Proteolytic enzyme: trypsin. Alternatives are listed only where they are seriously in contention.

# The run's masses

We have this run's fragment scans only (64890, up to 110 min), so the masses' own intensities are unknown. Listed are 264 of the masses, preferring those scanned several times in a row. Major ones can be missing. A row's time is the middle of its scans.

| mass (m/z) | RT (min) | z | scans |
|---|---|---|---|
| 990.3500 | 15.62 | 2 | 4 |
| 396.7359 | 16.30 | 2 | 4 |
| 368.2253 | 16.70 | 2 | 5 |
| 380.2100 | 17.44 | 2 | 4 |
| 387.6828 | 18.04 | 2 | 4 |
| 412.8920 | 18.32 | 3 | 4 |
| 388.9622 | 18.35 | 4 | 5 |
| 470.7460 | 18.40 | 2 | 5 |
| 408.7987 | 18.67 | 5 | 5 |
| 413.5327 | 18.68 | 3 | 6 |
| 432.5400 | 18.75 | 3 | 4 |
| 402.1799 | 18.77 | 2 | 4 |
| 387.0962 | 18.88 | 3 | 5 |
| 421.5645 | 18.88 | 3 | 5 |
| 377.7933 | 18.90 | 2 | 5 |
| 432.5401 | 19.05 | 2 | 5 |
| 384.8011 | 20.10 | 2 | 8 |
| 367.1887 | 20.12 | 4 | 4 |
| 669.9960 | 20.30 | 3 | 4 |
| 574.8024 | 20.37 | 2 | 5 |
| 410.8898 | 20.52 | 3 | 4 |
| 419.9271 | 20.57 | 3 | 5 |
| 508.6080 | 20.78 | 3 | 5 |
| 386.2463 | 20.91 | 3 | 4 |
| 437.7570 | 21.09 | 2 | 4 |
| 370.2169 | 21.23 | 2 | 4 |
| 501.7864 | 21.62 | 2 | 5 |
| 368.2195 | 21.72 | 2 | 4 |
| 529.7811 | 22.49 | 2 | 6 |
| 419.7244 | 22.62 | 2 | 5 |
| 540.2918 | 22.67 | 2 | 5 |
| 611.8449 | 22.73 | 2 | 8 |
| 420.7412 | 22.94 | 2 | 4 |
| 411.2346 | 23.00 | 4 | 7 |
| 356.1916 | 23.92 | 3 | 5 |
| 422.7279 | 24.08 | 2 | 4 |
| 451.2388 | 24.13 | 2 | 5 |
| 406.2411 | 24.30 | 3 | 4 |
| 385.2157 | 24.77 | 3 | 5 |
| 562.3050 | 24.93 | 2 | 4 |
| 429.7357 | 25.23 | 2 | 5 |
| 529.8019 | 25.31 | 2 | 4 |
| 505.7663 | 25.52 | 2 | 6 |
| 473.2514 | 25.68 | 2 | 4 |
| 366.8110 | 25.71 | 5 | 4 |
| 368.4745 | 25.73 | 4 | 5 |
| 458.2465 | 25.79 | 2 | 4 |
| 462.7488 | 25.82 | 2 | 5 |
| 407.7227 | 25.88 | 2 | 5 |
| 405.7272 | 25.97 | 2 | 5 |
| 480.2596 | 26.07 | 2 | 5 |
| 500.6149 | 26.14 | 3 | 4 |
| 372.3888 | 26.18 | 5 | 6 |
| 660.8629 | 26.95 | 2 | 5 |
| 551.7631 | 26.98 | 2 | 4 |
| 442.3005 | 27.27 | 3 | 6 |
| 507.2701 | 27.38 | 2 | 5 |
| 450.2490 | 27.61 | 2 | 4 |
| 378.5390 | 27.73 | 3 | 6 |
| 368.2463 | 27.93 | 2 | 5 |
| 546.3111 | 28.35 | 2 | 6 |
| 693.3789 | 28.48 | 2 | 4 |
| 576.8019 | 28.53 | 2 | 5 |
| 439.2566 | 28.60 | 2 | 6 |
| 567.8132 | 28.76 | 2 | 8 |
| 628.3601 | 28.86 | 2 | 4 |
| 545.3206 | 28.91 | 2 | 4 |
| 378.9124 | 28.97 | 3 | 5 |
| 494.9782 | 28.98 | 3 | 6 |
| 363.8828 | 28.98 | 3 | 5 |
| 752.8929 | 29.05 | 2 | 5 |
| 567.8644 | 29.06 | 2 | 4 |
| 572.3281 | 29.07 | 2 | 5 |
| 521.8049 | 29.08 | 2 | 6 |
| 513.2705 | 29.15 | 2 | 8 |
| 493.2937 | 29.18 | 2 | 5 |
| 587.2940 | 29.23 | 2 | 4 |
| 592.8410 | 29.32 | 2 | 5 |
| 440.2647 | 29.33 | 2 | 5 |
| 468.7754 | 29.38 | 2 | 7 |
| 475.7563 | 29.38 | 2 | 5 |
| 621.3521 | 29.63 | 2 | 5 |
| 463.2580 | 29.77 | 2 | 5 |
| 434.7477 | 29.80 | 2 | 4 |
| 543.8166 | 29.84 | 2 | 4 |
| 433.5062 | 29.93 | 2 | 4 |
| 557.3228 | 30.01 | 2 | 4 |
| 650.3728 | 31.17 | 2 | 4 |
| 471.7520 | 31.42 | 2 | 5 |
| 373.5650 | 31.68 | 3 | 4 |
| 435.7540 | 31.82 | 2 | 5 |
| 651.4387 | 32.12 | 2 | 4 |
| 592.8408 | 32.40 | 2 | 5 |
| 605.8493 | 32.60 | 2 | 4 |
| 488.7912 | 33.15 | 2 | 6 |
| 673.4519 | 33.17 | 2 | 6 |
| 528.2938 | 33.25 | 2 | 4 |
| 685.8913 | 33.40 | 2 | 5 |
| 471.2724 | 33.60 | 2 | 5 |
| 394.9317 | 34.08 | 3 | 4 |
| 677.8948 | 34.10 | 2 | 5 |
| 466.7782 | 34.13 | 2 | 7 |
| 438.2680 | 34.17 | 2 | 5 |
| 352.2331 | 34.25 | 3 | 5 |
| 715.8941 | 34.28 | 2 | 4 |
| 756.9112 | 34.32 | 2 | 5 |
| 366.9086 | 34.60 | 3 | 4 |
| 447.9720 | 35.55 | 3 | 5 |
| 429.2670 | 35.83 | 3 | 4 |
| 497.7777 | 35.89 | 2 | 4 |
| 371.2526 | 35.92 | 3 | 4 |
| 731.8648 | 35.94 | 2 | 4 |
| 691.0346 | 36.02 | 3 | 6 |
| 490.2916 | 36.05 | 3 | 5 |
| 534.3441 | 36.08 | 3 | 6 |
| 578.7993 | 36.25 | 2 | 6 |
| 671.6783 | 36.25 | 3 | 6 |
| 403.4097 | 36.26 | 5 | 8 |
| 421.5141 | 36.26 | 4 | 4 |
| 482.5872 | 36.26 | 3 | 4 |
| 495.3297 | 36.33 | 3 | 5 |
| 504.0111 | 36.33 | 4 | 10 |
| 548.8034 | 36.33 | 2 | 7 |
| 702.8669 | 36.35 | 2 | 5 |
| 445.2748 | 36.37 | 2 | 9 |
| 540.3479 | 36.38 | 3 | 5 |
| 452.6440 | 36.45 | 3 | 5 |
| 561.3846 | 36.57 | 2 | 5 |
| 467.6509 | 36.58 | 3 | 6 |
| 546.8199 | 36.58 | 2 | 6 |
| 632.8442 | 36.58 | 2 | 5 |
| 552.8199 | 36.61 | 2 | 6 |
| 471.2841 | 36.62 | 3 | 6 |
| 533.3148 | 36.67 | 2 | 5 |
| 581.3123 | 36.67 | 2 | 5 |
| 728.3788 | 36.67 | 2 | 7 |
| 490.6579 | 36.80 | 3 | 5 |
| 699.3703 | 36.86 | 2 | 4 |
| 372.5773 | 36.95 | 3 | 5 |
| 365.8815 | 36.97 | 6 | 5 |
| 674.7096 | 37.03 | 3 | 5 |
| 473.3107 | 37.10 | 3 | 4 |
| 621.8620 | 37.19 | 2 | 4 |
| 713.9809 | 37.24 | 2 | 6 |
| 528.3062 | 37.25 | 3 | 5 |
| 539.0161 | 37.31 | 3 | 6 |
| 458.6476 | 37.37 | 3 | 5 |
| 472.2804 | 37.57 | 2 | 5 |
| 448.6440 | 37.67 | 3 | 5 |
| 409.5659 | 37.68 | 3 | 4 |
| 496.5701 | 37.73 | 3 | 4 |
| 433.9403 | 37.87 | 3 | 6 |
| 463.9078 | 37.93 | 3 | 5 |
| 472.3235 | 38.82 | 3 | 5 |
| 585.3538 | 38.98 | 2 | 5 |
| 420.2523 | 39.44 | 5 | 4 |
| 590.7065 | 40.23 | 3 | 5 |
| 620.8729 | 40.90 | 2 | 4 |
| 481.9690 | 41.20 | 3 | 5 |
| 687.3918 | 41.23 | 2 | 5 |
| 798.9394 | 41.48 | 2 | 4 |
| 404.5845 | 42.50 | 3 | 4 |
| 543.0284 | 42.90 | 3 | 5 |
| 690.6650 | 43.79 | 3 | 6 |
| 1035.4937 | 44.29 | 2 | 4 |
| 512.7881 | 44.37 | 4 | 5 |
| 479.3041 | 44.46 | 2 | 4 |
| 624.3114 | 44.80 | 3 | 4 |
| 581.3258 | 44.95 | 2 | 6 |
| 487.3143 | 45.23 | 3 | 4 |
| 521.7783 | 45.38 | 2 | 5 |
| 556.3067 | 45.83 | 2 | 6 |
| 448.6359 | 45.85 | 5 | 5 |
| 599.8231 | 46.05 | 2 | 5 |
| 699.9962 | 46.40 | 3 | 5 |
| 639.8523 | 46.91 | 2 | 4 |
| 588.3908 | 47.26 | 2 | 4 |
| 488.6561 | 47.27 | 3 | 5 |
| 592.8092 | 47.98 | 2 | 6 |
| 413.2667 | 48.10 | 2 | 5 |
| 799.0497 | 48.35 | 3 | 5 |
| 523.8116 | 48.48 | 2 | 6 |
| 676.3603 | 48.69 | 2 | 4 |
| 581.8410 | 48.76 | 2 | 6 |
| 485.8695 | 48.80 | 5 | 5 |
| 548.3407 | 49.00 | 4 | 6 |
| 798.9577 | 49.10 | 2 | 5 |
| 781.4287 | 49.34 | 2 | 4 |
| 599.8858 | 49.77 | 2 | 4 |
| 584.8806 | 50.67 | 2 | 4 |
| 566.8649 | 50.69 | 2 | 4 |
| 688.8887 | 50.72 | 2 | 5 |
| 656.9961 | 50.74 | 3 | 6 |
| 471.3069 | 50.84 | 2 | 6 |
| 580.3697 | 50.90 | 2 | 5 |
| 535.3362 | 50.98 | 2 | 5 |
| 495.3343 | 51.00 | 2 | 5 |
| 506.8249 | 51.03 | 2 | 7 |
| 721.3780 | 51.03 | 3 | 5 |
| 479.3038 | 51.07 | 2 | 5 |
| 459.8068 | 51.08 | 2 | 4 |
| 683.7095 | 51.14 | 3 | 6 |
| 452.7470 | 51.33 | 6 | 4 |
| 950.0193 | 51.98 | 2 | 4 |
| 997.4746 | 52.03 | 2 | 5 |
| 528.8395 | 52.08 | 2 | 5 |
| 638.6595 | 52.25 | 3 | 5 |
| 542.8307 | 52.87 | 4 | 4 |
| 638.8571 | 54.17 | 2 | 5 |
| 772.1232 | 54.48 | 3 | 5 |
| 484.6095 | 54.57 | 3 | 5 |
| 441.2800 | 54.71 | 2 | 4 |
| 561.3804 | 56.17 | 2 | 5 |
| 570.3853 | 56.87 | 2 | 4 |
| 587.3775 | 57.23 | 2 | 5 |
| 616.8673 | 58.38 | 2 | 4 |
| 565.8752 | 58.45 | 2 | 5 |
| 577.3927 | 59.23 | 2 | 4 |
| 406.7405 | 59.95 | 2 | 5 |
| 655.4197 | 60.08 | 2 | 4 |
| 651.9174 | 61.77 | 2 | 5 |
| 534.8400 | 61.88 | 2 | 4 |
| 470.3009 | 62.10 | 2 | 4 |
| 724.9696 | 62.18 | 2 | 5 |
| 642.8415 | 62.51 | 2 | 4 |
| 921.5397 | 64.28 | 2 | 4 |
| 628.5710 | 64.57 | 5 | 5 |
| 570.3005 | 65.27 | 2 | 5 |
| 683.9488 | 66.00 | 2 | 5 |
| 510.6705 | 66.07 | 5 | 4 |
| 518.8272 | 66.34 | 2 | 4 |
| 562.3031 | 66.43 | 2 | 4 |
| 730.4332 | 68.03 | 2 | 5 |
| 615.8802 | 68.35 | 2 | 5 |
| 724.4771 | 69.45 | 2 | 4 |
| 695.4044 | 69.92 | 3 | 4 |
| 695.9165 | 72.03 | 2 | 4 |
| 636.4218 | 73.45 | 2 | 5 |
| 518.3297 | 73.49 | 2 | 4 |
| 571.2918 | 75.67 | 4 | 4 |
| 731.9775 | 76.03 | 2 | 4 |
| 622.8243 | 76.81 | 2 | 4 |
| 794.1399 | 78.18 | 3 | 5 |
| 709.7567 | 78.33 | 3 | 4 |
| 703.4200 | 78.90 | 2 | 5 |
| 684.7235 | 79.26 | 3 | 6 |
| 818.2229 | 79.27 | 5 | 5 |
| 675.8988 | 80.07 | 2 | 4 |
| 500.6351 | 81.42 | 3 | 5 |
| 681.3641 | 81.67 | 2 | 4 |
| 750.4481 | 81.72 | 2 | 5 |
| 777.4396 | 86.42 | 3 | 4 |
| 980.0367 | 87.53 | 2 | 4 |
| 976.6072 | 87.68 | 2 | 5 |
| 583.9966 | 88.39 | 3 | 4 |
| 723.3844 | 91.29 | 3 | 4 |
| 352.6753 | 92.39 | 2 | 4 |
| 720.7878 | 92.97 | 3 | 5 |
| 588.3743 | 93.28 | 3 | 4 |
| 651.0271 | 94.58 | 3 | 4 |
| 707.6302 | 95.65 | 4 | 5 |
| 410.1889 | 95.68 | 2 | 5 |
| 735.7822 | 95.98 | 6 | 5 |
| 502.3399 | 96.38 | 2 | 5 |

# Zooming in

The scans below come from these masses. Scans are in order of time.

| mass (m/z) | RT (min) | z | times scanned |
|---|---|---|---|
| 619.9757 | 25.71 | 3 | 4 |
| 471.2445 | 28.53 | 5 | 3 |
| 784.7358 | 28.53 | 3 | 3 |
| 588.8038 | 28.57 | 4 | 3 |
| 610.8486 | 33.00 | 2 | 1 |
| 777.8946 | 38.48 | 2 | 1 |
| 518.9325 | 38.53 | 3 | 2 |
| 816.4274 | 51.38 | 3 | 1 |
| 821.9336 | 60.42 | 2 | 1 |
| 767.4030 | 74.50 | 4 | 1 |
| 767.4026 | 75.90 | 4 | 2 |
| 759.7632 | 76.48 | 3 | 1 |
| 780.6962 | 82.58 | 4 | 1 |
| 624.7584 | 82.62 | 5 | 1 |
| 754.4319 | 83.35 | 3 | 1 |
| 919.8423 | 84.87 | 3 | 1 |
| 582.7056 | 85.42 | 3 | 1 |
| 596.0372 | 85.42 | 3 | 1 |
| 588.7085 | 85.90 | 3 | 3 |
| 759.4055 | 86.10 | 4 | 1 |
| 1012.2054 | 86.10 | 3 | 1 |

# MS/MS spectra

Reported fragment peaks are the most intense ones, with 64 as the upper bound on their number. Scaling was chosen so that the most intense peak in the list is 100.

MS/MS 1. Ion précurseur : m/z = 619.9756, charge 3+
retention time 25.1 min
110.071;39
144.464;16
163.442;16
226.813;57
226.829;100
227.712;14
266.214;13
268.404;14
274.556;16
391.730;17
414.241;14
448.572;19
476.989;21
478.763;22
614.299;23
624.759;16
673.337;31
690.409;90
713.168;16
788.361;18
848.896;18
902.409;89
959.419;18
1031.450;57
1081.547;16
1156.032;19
Explained peaks: [(690.409, "b4"), (902.409, "y7"), (1031.450, "y8"), (110.071, "immonium H"), (673.337, "y5"), (614.299, "prec-17^3+"), (478.763, "b6^2+"), (788.361, "y6"), (414.241, "b5^2+")]
Candidate peptides: {"(+304.21)-ALSNHENDNQQQR": "strong, 90%"}

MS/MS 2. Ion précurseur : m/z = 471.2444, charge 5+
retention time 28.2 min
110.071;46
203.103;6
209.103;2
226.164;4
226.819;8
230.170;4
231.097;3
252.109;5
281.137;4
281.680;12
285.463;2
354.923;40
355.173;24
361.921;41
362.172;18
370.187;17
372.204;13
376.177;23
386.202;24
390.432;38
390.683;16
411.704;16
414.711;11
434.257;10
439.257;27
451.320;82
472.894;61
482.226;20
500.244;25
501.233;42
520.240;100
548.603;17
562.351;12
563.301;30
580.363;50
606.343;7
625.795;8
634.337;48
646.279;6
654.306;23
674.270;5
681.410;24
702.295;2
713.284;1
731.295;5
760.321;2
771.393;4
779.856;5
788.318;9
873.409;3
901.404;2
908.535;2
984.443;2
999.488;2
Explained peaks: [(520.240, "b15^3+"), (451.320, "y1"), (580.363, "y2"), (634.337, "b3"), (110.071, "immonium H"), (501.233, "b14^3+"), (563.301, "b2"), (500.244, "b8^2+"), (386.202, "b4^2+"), (681.410, "y3"), (654.306, "b12^2+"), (482.226, "b13^3+"), (281.680, "y2-18^2+"), (562.351, "y2-18"), (414.711, "b5^2+"), (434.257, "b1"), (625.795, "b11^2+"), (606.343, "a3"), (203.103, "internal TE-28"), (252.109, "internal HGG"), (779.856, "b15^2+"), (771.393, "b4"), (226.164, "y1^2+"), (231.097, "internal TE"), (999.488, "b8"), (209.103, "internal AH"), (908.535, "y6")]
Candidate peptides: {"(+304.21)-EEAHGGGGHGGGHGGLTEK(+304.21)": "very strong, 99%"}

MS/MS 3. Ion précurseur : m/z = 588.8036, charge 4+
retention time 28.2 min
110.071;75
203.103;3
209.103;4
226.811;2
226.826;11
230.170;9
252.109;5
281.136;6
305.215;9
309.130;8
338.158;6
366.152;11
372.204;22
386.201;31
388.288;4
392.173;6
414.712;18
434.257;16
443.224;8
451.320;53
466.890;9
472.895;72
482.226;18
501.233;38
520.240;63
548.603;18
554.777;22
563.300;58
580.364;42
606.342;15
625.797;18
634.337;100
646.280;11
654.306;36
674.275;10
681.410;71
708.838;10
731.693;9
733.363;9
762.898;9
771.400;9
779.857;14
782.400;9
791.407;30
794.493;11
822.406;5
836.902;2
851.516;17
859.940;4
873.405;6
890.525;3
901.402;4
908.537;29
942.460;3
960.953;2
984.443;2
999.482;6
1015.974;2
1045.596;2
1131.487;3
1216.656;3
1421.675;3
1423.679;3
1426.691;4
The same neutral mass as scan 2, in a different charge state and at about the same time. Shared peaks include that scan's b13^3+, b14^3+, b15^2+, b15^3+, y1, y2, y3 and y6.
Explained peaks: [(634.337, "b3"), (110.071, "immonium H"), (681.410, "y3"), (520.240, "b15^3+"), (563.300, "b2"), (451.320, "y1"), (580.364, "y2"), (501.233, "b14^3+"), (654.306, "b12^2+"), (386.201, "b4^2+"), (791.407, "y15^2+"), (908.537, "y6"), (625.797, "b11^2+"), (482.226, "b13^3+"), (414.712, "b5^2+"), (851.516, "y5"), (434.257, "b1"), (606.342, "a3"), (779.857, "b15^2+"), (794.493, "y4"), (762.898, "y14^2+"), (782.400, "y15-18^2+"), (771.400, "b4"), (305.215, "intact tag"), (443.224, "b6^2+"), (309.130, "internal HGGG"), (999.482, "b8"), (252.109, "internal HGG"), (859.940, "y16^2+"), (209.103, "internal AH"), (890.525, "y6-18"), (1216.656, "y10"), (942.460, "b7"), (1045.596, "y7")]
Candidate peptides: {"(+304.21)-EEAHGGGGHGGGHGGLTEK(+304.21)": "very strong, 99%"}

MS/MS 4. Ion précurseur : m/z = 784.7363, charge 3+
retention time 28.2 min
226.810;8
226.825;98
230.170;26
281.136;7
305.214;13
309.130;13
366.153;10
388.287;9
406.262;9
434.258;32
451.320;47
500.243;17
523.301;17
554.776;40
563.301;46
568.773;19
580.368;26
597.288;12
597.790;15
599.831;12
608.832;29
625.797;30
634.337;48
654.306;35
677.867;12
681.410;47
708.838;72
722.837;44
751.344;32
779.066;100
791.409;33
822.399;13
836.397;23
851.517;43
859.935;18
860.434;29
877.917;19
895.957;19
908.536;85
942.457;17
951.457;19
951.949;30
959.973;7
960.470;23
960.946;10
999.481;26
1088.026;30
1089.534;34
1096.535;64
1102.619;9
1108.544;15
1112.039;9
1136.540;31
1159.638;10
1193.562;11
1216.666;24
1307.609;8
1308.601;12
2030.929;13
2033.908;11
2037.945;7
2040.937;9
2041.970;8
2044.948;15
The same neutral mass as scan 2, in a different charge state and at about the same time. Recurring here: that scan's b8, b8^2+, b11^2+, b12^2+, y1, y2, y3 and y6.
Explained peaks: [(779.066, "prec-17^3+"), (908.536, "y6"), (634.337, "b3"), (451.320, "y1"), (681.410, "y3"), (563.301, "b2"), (722.837, "b13^2+"), (851.517, "y5"), (654.306, "b12^2+"), (791.409, "y15^2+"), (434.258, "b1"), (751.344, "b14^2+"), (1136.540, "b9"), (625.797, "b11^2+"), (860.434, "y16^2+ M+1"), (608.832, "y10^2+"), (580.368, "y2"), (999.481, "b8"), (1216.666, "y10"), (836.397, "b16^2+"), (568.773, "b9^2+"), (877.917, "b17-18^2+"), (859.935, "y16^2+"), (523.301, "y7^2+"), (942.457, "b7"), (500.243, "b8^2+"), (597.790, "b10^2+ M+1"), (1108.544, "a9"), (305.214, "intact tag"), (309.130, "internal HGGG"), (597.288, "b10^2+"), (599.831, "y10-18^2+"), (1193.562, "b10"), (1159.638, "y9"), (406.262, "a1"), (1102.619, "y8"), (1307.609, "b12"), (959.973, "y18^2+")]
Candidate peptides: {"(+304.21)-EEAHGGGGHGGGHGGLTEK(+304.21)": "very strong, 99%"}

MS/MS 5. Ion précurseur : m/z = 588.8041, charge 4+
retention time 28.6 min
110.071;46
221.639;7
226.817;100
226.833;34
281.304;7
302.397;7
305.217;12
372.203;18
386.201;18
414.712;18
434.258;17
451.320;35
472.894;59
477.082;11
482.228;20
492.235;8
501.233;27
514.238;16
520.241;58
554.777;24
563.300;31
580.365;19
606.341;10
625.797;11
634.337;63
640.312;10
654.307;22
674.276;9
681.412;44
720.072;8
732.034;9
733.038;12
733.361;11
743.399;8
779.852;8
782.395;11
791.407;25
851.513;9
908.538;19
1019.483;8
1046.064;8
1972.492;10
The same neutral mass as scan 4, in a different charge state and at about the same time. The peaks in common include that scan's b11^2+, b12^2+, y1, y2, y3, y5, y6 and y15^2+.
Explained peaks: [(634.337, "b3"), (520.241, "b15^3+"), (110.071, "immonium H"), (681.412, "y3"), (451.320, "y1"), (563.300, "b2"), (501.233, "b14^3+"), (791.407, "y15^2+"), (654.307, "b12^2+"), (482.228, "b13^3+"), (908.538, "y6"), (580.365, "y2"), (414.712, "b5^2+"), (386.201, "b4^2+"), (434.258, "b1"), (305.217, "intact tag"), (782.395, "y15-18^2+"), (625.797, "b11^2+"), (606.341, "a3"), (851.513, "y5"), (779.852, "b15^2+")]
Candidate peptides: {"(+304.21)-EEAHGGGGHGGGHGGLTEK(+304.21)": "very strong, 99%"}

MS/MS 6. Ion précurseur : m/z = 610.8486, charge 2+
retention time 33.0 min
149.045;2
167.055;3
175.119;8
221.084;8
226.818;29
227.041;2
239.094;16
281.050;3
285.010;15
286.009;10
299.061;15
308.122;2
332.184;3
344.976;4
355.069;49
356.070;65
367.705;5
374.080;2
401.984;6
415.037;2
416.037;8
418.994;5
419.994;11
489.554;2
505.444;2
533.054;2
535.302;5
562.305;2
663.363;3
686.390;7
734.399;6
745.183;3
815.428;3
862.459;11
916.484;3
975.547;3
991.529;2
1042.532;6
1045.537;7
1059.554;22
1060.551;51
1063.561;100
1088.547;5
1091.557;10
Explained peaks: [(862.459, "b5"), (175.119, "y1"), (686.390, "y6"), (734.399, "b4"), (535.302, "b2"), (663.363, "b3"), (975.547, "b6"), (815.428, "y7")]
Candidate peptides: {"(+304.21)-TEQAQLAR": "strong, 90%"}

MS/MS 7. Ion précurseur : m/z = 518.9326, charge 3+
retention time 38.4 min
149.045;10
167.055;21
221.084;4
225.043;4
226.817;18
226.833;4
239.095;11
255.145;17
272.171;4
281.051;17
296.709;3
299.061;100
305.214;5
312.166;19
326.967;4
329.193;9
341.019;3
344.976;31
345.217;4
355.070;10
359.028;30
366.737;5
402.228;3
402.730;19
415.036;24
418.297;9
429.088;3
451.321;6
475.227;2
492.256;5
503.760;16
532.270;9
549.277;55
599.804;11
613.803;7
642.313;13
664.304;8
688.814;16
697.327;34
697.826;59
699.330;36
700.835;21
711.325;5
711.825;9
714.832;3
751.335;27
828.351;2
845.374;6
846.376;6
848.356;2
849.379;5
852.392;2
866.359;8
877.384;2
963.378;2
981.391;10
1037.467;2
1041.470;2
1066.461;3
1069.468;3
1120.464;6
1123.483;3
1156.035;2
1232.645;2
Explained peaks: [(549.277, "y5"), (751.335, "y7"), (402.730, "b4^2+"), (312.166, "y3-17"), (255.145, "y2-17"), (503.760, "b6^2+"), (642.313, "b9^2+"), (981.391, "y9"), (329.193, "y3"), (532.270, "b7^2+"), (418.297, "b1"), (664.304, "y6"), (866.359, "y8"), (613.803, "b8^2+"), (1120.464, "y10-17"), (305.214, "intact tag"), (492.256, "y4"), (345.217, "b3^2+"), (272.171, "y2"), (963.378, "y9-18"), (475.227, "y4-17"), (848.356, "y8-18")]
Candidate peptides: {"(+304.21)-LRDDSDGYGPR": "very strong, 99%"}

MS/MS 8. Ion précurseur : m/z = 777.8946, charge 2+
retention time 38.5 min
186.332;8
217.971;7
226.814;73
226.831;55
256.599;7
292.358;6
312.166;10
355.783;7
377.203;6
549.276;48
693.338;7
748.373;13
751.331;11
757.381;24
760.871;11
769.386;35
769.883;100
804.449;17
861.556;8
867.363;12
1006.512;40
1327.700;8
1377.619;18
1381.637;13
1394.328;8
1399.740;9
Explained peaks: [(549.276, "y5"), (1006.512, "b6"), (769.386, "prec-17^2+"), (804.449, "b4"), (751.331, "y7"), (312.166, "y3-17")]
Candidate peptides: {"(+304.21)-LRDDSDGYGPR": "weak, 60%"}

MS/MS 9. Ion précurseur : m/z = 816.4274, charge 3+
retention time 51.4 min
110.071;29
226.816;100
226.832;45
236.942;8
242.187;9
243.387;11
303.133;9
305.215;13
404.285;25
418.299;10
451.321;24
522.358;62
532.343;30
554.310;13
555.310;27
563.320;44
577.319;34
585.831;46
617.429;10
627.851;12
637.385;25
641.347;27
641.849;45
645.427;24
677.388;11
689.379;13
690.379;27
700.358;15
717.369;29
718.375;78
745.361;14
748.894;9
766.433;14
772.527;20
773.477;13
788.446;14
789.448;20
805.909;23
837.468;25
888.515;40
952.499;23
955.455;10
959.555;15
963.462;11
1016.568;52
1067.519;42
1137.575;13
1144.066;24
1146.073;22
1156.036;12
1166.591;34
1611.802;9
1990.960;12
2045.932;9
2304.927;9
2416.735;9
Explained peaks: [(522.358, "y2"), (1016.568, "b7"), (1067.519, "y7"), (888.515, "b5"), (1166.591, "y8"), (577.319, "b8^2+"), (532.343, "b2"), (110.071, "immonium H"), (641.347, "b9^2+"), (404.285, "b1"), (837.468, "y5"), (637.385, "y3"), (451.321, "y1"), (645.427, "b3"), (952.499, "y6"), (805.909, "b12^2+"), (959.555, "b6"), (766.433, "y4"), (773.477, "b4"), (305.215, "intact tag"), (963.462, "b15^2+"), (617.429, "a3")]
Candidate peptides: {"(+304.21)-VQIQDAGHQVDDAEDAK(+304.21)": "very strong, 99%"}

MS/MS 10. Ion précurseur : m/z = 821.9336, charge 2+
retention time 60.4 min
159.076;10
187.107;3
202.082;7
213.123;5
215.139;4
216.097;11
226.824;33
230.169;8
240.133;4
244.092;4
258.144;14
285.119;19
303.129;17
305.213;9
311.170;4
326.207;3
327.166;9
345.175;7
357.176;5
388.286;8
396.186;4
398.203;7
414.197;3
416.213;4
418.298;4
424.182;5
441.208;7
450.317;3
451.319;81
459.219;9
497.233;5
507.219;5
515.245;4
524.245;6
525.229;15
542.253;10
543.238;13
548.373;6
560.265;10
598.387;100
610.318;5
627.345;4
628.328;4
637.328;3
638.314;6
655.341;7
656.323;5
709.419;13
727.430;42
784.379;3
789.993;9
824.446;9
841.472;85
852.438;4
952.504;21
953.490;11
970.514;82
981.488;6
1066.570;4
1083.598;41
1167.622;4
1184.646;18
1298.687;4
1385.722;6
Explained peaks: [(598.387, "y2"), (841.472, "y4"), (970.514, "y5"), (451.319, "y1"), (727.430, "y3"), (1083.598, "y6"), (952.504, "y5-18"), (285.119, "internal SNT-18"), (1184.646, "y7"), (303.129, "internal SNT"), (258.144, "b3"), (709.419, "y3-18"), (543.238, "b6-17"), (953.490, "y5-17"), (216.097, "internal NT"), (159.076, "b2"), (542.253, "b6-18"), (560.265, "b6"), (305.213, "intact tag"), (327.166, "b4-18"), (824.446, "y4-17"), (459.219, "b5"), (655.341, "b7-18"), (441.208, "b5-18"), (345.175, "b4"), (202.082, "internal SN"), (1385.722, "y9"), (656.323, "b7-17"), (357.176, "internal LEN"), (240.133, "b3-18"), (1298.687, "y8"), (1066.570, "y6-17"), (215.139, "internal TL"), (1167.622, "y7-17"), (244.092, "internal EN"), (416.213, "internal SNTL"), (187.107, "internal VS"), (784.379, "b8-18")]
Candidate peptides: {"TGVSNTLENEFK(+304.21)": "very strong, 99%"}

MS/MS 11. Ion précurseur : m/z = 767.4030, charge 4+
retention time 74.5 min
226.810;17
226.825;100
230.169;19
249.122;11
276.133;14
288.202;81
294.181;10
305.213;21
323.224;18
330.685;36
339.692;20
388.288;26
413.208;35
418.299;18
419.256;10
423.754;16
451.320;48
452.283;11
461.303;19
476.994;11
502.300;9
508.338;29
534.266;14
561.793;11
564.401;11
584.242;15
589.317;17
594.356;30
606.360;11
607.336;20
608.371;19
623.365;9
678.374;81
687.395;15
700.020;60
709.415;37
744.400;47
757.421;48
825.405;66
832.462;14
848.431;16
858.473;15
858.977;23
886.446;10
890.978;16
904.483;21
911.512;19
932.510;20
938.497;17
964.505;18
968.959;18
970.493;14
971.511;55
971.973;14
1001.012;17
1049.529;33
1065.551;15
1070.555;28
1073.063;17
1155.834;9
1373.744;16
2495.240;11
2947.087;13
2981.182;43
Explained peaks: [(678.374, "b4"), (288.202, "y2"), (825.405, "b5"), (744.400, "y6"), (305.213, "intact tag"), (607.336, "b3"), (589.317, "b3-18"), (938.497, "b6"), (534.266, "y4"), (419.256, "b1")]
Candidate peptides: {"(+304.21)-NSTAM(+15.99)LTTFNEVNM(+15.99)K(+304.21)PIMDLR": "strong, 90%"}
Another precursor seems to contribute: (+304.21)-FAAYFQQGNMESNGK(+304.21) (3+), giving y1 451.320, y2 508.338, b3 594.356, y4 709.415, b4 757.421, b5 904.483

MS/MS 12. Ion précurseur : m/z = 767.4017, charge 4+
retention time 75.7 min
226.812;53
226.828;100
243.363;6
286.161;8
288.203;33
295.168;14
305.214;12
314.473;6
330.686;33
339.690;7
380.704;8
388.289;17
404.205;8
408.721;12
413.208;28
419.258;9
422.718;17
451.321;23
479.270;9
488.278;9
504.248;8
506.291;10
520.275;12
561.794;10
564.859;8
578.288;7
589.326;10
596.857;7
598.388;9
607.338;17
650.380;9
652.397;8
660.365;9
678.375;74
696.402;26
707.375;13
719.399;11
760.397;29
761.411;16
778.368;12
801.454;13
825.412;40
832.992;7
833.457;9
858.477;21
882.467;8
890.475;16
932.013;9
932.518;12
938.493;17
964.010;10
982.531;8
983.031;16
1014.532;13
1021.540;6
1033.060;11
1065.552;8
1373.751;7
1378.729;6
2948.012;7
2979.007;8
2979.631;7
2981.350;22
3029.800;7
The same precursor as scan 11. A modification may sit on another residue here, which would move the fragments between the two sites. Recurring here: scan 11's b1, b3, b4, b5, b6 and y2.
Explained peaks: [(678.375, "b4"), (825.412, "b5"), (288.203, "y2"), (760.397, "y6"), (696.402, "y6-64"), (858.477, "y12-64^2+"), (607.338, "b3"), (938.493, "b6"), (890.475, "y12^2+"), (983.031, "y14-64^2+ M+1"), (761.411, "b5-64"), (1014.532, "y14^2+"), (801.454, "y11-64^2+"), (305.214, "intact tag"), (932.518, "y13-64^2+ M+1"), (719.399, "y9^2+"), (506.291, "b2"), (964.010, "y13^2+"), (589.326, "b3-18"), (932.013, "y13-64^2+"), (650.380, "a4"), (833.457, "y11^2+"), (660.365, "b4-18"), (419.258, "b1"), (488.278, "b2-18"), (564.859, "y7-64^2+"), (380.704, "y6^2+"), (982.531, "y14-64^2+"), (596.857, "y7^2+"), (1021.540, "b7-18")]
Candidate peptides: {"(+304.21)-NSTAM(+15.99)LTTFNEVNMK(+304.21)PIM(+15.99)DLR": "very strong, 99%"}

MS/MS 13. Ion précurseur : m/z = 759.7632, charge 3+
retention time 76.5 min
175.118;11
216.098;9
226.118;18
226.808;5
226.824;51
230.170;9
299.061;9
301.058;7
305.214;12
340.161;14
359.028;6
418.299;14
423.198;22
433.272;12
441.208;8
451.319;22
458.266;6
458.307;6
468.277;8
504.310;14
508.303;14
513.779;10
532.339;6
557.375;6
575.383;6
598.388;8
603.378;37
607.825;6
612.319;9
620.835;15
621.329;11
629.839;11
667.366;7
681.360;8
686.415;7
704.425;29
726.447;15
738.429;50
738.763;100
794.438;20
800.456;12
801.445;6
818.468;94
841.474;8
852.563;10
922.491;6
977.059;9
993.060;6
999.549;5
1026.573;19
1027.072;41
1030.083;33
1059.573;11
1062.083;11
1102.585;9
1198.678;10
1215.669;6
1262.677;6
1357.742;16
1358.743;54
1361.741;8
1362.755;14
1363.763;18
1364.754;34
Explained peaks: [(738.763, "prec-64^3+ M+1"), (738.429, "prec-64^3+"), (508.303, "b3^2+"), (305.214, "intact tag"), (175.118, "y1"), (852.563, "y8-64"), (1198.678, "y12-64"), (468.277, "b1"), (681.360, "b7^2+"), (458.307, "y4"), (1262.677, "y12"), (557.375, "y5")]
Candidate peptides: {"(+304.21)-YK(+304.21)DSGSDM(+15.99)VLVGLLR": "strong, 90%"}
Another precursor seems to contribute: (+304.21)-LNFDQFK(+304.21) (2+), giving y1 451.319, b2 532.339, y2 598.388, y3 726.447, b4 794.438, y4 841.474, b5 922.491, y6 1102.585

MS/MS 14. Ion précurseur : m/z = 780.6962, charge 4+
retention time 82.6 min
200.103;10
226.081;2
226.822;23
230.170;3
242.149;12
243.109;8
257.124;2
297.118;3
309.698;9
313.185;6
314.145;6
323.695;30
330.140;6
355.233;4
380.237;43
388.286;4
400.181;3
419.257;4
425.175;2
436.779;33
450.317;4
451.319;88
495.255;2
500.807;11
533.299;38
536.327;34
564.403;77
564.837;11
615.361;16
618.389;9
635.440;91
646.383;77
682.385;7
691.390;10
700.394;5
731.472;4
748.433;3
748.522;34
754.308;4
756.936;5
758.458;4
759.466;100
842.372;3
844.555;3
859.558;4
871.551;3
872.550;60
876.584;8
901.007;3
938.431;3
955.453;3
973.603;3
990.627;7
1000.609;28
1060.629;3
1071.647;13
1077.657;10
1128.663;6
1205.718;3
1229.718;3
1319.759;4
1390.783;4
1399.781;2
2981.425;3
Explained peaks: [(759.466, "b4"), (635.440, "y3"), (451.319, "y1"), (564.403, "y2"), (646.383, "b3"), (872.550, "b5"), (533.299, "b2"), (748.522, "y4"), (1000.609, "b6"), (1071.647, "b7"), (242.149, "internal LQ"), (200.103, "internal QA"), (1077.657, "y7"), (618.389, "a3"), (876.584, "y5"), (243.109, "internal NQ"), (990.627, "y6"), (1128.663, "b8"), (313.185, "internal LQA"), (314.145, "internal QAN"), (330.140, "internal NQS"), (355.233, "internal LLQ"), (859.558, "y5-17"), (1319.759, "y9"), (419.257, "b1"), (731.472, "a4"), (1390.783, "y10"), (973.603, "y6-17"), (1205.718, "y8"), (1229.718, "b9"), (844.555, "a5"), (1060.629, "y7-17"), (257.124, "internal QAG"), (1399.781, "b11-18")]
Candidate peptides: {"(+304.21)-NNILLQAGTSTLAQANQSNQLALK(+304.21)": "very strong, 99%"}

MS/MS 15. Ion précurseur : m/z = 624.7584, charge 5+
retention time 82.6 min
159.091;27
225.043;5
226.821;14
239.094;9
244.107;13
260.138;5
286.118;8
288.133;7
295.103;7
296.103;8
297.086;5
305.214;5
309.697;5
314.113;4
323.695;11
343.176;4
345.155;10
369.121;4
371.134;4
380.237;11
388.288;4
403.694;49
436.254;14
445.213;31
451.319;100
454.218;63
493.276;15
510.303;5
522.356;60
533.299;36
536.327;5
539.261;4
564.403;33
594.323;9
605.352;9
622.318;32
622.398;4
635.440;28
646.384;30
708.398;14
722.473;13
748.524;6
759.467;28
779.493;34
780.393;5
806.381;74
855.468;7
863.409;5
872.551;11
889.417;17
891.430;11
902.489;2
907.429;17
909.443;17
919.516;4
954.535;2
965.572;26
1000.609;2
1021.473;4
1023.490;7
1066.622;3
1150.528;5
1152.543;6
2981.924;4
The same neutral mass as scan 14, at another charge and at about the same time. Recurring here: scan 14's b3, b4, b5, b6, y1, y2, y3 and y4.
Explained peaks: [(451.319, "y1"), (533.299, "b2"), (564.403, "y2"), (646.384, "b3"), (635.440, "y3"), (759.467, "b4"), (872.551, "b5"), (748.524, "y4"), (305.214, "intact tag"), (1000.609, "b6")]
Candidate peptides: {"(+304.21)-NNILLQAGTSTLAQANQSNQLALK(+304.21)": "strong, 90%"}
Another precursor seems to contribute: (+304.21)-MGEWTWGVTAK(+304.21) (3+), giving b2 493.276, y2 522.356, b3 622.318, y4 722.473, y5 779.493, b5 909.443, y6 965.572, y7 1066.622, b7 1152.543

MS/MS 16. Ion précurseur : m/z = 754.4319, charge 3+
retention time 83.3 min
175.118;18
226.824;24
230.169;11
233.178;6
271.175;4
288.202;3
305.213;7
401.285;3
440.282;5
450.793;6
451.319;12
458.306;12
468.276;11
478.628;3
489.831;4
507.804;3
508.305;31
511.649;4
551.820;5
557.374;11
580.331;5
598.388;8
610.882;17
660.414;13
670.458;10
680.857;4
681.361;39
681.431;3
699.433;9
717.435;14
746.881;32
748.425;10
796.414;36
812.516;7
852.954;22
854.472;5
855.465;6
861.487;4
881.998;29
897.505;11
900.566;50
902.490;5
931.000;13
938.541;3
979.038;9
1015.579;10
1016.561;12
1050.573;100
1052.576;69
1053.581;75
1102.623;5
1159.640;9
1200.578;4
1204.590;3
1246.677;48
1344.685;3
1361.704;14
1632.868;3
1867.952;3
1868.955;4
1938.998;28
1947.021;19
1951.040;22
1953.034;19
Against scan 13, the neutral mass is about 15.99 Da lighter. Shared peaks include that scan's b1, b3^2+, b7^2+, y1, y4 and y5.
Explained peaks: [(1246.677, "b6"), (681.361, "b7^2+"), (796.414, "b9^2+"), (746.881, "b8^2+"), (508.305, "b3^2+"), (852.954, "b10^2+"), (175.118, "y1"), (1361.704, "b7"), (931.000, "b12^2+"), (458.306, "y4"), (468.276, "b1"), (897.505, "y14^2+"), (557.374, "y5"), (670.458, "y6"), (748.425, "prec-18^3+"), (979.038, "b13-17^2+"), (305.213, "intact tag"), (450.793, "b2^2+"), (1102.623, "b4"), (902.490, "b11^2+"), (580.331, "b5^2+"), (551.820, "b4^2+"), (440.282, "a1"), (271.175, "y2-17"), (1344.685, "b7-17"), (288.202, "y2"), (401.285, "y3")]
Candidate peptides: {"(+304.21)-YK(+304.21)DSGSDMVLVGLLR": "very strong, 99%"}

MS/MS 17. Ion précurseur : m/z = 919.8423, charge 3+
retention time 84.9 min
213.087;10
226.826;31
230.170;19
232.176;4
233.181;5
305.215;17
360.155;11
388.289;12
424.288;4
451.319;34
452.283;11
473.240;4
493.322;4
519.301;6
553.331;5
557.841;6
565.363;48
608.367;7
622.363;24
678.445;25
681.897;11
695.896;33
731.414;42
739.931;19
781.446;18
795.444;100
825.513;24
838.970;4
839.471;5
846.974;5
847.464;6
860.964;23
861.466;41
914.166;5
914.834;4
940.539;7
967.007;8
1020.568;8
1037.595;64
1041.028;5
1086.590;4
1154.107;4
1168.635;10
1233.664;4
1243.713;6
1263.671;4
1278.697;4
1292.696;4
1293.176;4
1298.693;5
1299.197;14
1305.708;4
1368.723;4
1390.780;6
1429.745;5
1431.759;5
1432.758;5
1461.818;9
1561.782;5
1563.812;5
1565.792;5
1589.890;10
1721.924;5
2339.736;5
Explained peaks: [(795.444, "b8^2+"), (1037.595, "y6"), (565.363, "y2"), (731.414, "b7^2+"), (861.466, "b9^2+ M+1"), (451.319, "y1"), (695.896, "b6^2+"), (678.445, "y3"), (622.363, "b5^2+"), (825.513, "y4"), (860.964, "b9^2+"), (305.215, "intact tag"), (360.155, "internal PDF"), (452.283, "b1"), (1589.890, "b8"), (1168.635, "y7"), (213.087, "internal PD"), (1461.818, "b7"), (967.007, "b11^2+"), (1020.568, "y6-17"), (940.539, "y5"), (1390.780, "b6"), (519.301, "y6^2+"), (1243.713, "b5"), (557.841, "b4^2+"), (914.166, "prec-17^3+"), (553.331, "b2"), (1154.107, "b14^2+"), (424.288, "a1"), (493.322, "b3^2+"), (473.240, "internal PDFL")]
Candidate peptides: {"(+304.21)-FTK(+304.21)EEFAQMPDFLNK(+304.21)": "very strong, 99%"}

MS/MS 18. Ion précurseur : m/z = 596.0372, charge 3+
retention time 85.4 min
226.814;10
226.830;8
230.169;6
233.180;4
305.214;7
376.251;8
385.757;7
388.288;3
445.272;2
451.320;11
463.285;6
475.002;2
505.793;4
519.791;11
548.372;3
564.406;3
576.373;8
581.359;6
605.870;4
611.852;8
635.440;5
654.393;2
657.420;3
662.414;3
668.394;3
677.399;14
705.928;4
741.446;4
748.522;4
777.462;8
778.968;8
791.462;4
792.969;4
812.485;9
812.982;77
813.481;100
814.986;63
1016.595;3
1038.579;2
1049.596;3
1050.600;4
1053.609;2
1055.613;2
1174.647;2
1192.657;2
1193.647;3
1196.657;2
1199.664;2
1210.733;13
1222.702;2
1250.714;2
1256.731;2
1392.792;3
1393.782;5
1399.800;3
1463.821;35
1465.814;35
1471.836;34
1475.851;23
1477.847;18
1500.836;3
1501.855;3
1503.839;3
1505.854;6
Explained peaks: [(1210.733, "y8"), (451.320, "y1"), (376.251, "b1"), (576.373, "b3"), (305.214, "intact tag"), (463.285, "b2"), (635.440, "y3"), (705.928, "y10^2+"), (748.522, "y4"), (605.870, "y8^2+"), (564.406, "y2"), (662.414, "y9^2+"), (548.372, "a3"), (1222.702, "b9"), (1038.579, "b7"), (445.272, "b2-18")]
Candidate peptides: {"(+304.21)-ASLPTIELALK(+304.21) with a sodium ion in place of a proton (+21.982 Da); the site is not settled": "weak, 40%"}

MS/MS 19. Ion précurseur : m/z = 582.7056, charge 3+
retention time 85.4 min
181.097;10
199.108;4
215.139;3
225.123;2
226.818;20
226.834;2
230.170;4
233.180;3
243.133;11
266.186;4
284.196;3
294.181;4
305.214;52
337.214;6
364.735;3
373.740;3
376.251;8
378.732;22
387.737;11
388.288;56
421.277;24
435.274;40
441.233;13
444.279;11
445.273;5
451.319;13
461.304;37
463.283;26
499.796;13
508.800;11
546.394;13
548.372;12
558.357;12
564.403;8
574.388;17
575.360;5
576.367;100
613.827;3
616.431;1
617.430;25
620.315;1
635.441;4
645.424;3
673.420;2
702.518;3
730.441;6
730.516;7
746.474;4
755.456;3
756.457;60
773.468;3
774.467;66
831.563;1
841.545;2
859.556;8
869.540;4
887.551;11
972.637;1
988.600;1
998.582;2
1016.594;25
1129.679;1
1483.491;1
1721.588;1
Explained peaks: nothing assigned
Candidate peptides: unknown

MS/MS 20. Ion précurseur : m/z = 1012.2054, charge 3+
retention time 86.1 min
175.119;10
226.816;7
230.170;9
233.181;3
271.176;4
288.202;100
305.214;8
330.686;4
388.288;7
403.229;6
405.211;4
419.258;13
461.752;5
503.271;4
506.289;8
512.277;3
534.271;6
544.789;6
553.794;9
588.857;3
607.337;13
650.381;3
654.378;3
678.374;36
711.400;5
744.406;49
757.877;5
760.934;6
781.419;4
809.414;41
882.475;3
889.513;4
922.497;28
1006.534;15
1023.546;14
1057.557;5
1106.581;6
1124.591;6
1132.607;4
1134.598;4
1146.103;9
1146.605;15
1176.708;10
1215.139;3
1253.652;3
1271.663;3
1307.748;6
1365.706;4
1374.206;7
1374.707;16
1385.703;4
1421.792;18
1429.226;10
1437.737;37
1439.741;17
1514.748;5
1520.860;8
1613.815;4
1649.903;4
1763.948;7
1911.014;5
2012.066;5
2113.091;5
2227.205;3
Against scan 12, the neutral mass is about 31.98 Da lighter. Shared peaks include that scan's b1, b2, b3, b4 and y2.
Explained peaks: [(288.202, "y2"), (744.406, "y6"), (809.414, "b5"), (678.374, "b4"), (922.497, "b6"), (1421.792, "y9"), (1374.707, "b19^2+ M+1"), (1006.534, "y14^2+"), (1146.605, "b15^2+ M+1"), (1023.546, "b7"), (607.337, "b3"), (419.258, "b1"), (175.119, "y1"), (1176.708, "y7"), (1146.103, "b15^2+"), (305.214, "intact tag"), (1520.860, "y10"), (506.289, "b2"), (1374.206, "b19^2+"), (1763.948, "y12"), (1106.581, "b8-18"), (1124.591, "b8"), (760.934, "y10^2+"), (1307.748, "y8"), (534.271, "y4"), (403.229, "y3"), (711.400, "y9^2+"), (1514.748, "b11"), (1911.014, "y13"), (2113.091, "y15"), (2012.066, "y14"), (1649.903, "y11"), (271.176, "y2-17"), (1385.703, "b10"), (781.419, "a5"), (1613.815, "b12"), (1253.652, "b9-18"), (650.381, "a4"), (654.378, "y8^2+"), (588.857, "y7^2+"), (1271.663, "b9"), (882.475, "y12^2+")]
Candidate peptides: {"(+304.21)-NSTAMLTTFNEVNMK(+304.21)PIMDLR": "very strong, 99%"}

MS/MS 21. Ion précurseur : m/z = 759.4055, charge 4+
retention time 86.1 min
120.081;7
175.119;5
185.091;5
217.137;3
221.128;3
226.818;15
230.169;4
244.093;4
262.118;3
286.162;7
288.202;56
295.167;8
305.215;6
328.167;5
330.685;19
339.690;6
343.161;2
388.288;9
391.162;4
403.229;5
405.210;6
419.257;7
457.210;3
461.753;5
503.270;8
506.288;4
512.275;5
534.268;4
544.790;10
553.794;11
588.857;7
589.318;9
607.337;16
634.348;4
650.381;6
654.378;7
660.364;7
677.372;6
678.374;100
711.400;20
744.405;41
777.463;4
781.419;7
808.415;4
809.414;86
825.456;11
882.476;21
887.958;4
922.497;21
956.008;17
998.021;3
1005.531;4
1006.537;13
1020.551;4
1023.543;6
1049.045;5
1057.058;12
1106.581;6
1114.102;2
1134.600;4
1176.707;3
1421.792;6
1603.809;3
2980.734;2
The same neutral mass as scan 20, at another charge and at about the same time. Shared peaks include scan 20's y6, y7, y7^2+, y8^2+, y9, y9^2+, y12^2+ and y14^2+.
Explained peaks: [(678.374, "b4"), (809.414, "b5"), (288.202, "y2"), (744.405, "y6"), (922.497, "b6"), (882.476, "y12^2+"), (711.400, "y9^2+"), (956.008, "y13^2+"), (607.337, "b3"), (1006.537, "y14^2+"), (1057.058, "y15^2+"), (825.456, "y11^2+"), (660.364, "b4-18"), (781.419, "a5"), (120.081, "immonium F"), (588.857, "y7^2+"), (654.378, "y8^2+"), (419.257, "b1"), (650.381, "a4"), (1106.581, "b8-18"), (305.215, "intact tag"), (1023.543, "b7"), (1421.792, "y9"), (175.119, "y1"), (403.229, "y3"), (506.288, "b2"), (244.093, "internal NE"), (534.268, "y4"), (391.162, "internal FNE"), (777.463, "internal VNMK(+304.21)"), (1005.531, "b7-18"), (262.118, "internal FN"), (457.210, "internal PIMD"), (1176.707, "y7"), (998.021, "y14-17^2+"), (343.161, "internal NEV")]
Candidate peptides: {"(+304.21)-NSTAMLTTFNEVNMK(+304.21)PIMDLR": "very strong, 99%"}

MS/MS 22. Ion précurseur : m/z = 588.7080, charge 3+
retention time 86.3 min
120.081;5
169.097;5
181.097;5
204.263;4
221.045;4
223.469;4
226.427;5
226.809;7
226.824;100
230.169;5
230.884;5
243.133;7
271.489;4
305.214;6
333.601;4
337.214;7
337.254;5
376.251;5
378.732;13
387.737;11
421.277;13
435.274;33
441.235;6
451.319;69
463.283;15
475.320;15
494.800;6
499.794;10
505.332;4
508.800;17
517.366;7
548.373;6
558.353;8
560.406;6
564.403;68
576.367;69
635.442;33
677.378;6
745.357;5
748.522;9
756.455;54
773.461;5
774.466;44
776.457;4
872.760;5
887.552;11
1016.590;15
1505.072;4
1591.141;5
Explained peaks: [(451.319, "y1"), (576.367, "b3"), (564.403, "y2"), (756.455, "b5-18"), (774.466, "b5"), (635.442, "y3"), (1016.590, "b7"), (463.283, "b2"), (887.552, "b6"), (748.522, "y4"), (558.353, "b3-18"), (243.133, "internal IE"), (441.235, "internal PTIE"), (548.373, "a3"), (305.214, "intact tag"), (376.251, "b1")]
Candidate peptides: {"(+304.21)-ASLPTIELALK(+304.21)": "very strong, 99%"}

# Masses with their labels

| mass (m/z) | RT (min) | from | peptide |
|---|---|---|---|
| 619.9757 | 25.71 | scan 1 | (+304.21)-ALSNHENDNQQQR |
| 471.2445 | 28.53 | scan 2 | (+304.21)-EEAHGGGGHGGGHGGLTEK(+304.21) |
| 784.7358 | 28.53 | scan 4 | (+304.21)-EEAHGGGGHGGGHGGLTEK(+304.21) |
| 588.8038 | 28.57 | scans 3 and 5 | (+304.21)-EEAHGGGGHGGGHGGLTEK(+304.21) |
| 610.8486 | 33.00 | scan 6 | (+304.21)-TEQAQLAR |
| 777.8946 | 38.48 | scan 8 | (+304.21)-LRDDSDGYGPR (uncertain) |
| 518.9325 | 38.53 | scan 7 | (+304.21)-LRDDSDGYGPR |
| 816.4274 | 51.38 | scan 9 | (+304.21)-VQIQDAGHQVDDAEDAK(+304.21) |
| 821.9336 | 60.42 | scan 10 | TGVSNTLENEFK(+304.21) |
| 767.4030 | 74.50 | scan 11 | (+304.21)-NSTAM(+15.99)LTTFNEVNM(+15.99)K(+304.21)PIMDLR |
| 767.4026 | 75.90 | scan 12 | (+304.21)-NSTAM(+15.99)LTTFNEVNMK(+304.21)PIM(+15.99)DLR |
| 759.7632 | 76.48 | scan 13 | (+304.21)-YK(+304.21)DSGSDM(+15.99)VLVGLLR |
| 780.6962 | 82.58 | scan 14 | (+304.21)-NNILLQAGTSTLAQANQSNQLALK(+304.21) |
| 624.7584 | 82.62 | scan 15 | (+304.21)-NNILLQAGTSTLAQANQSNQLALK(+304.21) |
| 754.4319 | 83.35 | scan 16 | (+304.21)-YK(+304.21)DSGSDMVLVGLLR |
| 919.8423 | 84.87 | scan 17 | (+304.21)-FTK(+304.21)EEFAQMPDFLNK(+304.21) |
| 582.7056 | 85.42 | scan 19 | no label |
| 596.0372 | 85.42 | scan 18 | (+304.21)-ASLPTIELALK(+304.21), carrying a sodium ion in place of a proton (+21.982 Da) at an undetermined site (only a guess) |
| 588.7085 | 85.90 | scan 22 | (+304.21)-ASLPTIELALK(+304.21) |
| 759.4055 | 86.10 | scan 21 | (+304.21)-NSTAMLTTFNEVNMK(+304.21)PIMDLR |
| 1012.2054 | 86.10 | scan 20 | (+304.21)-NSTAMLTTFNEVNMK(+304.21)PIMDLR |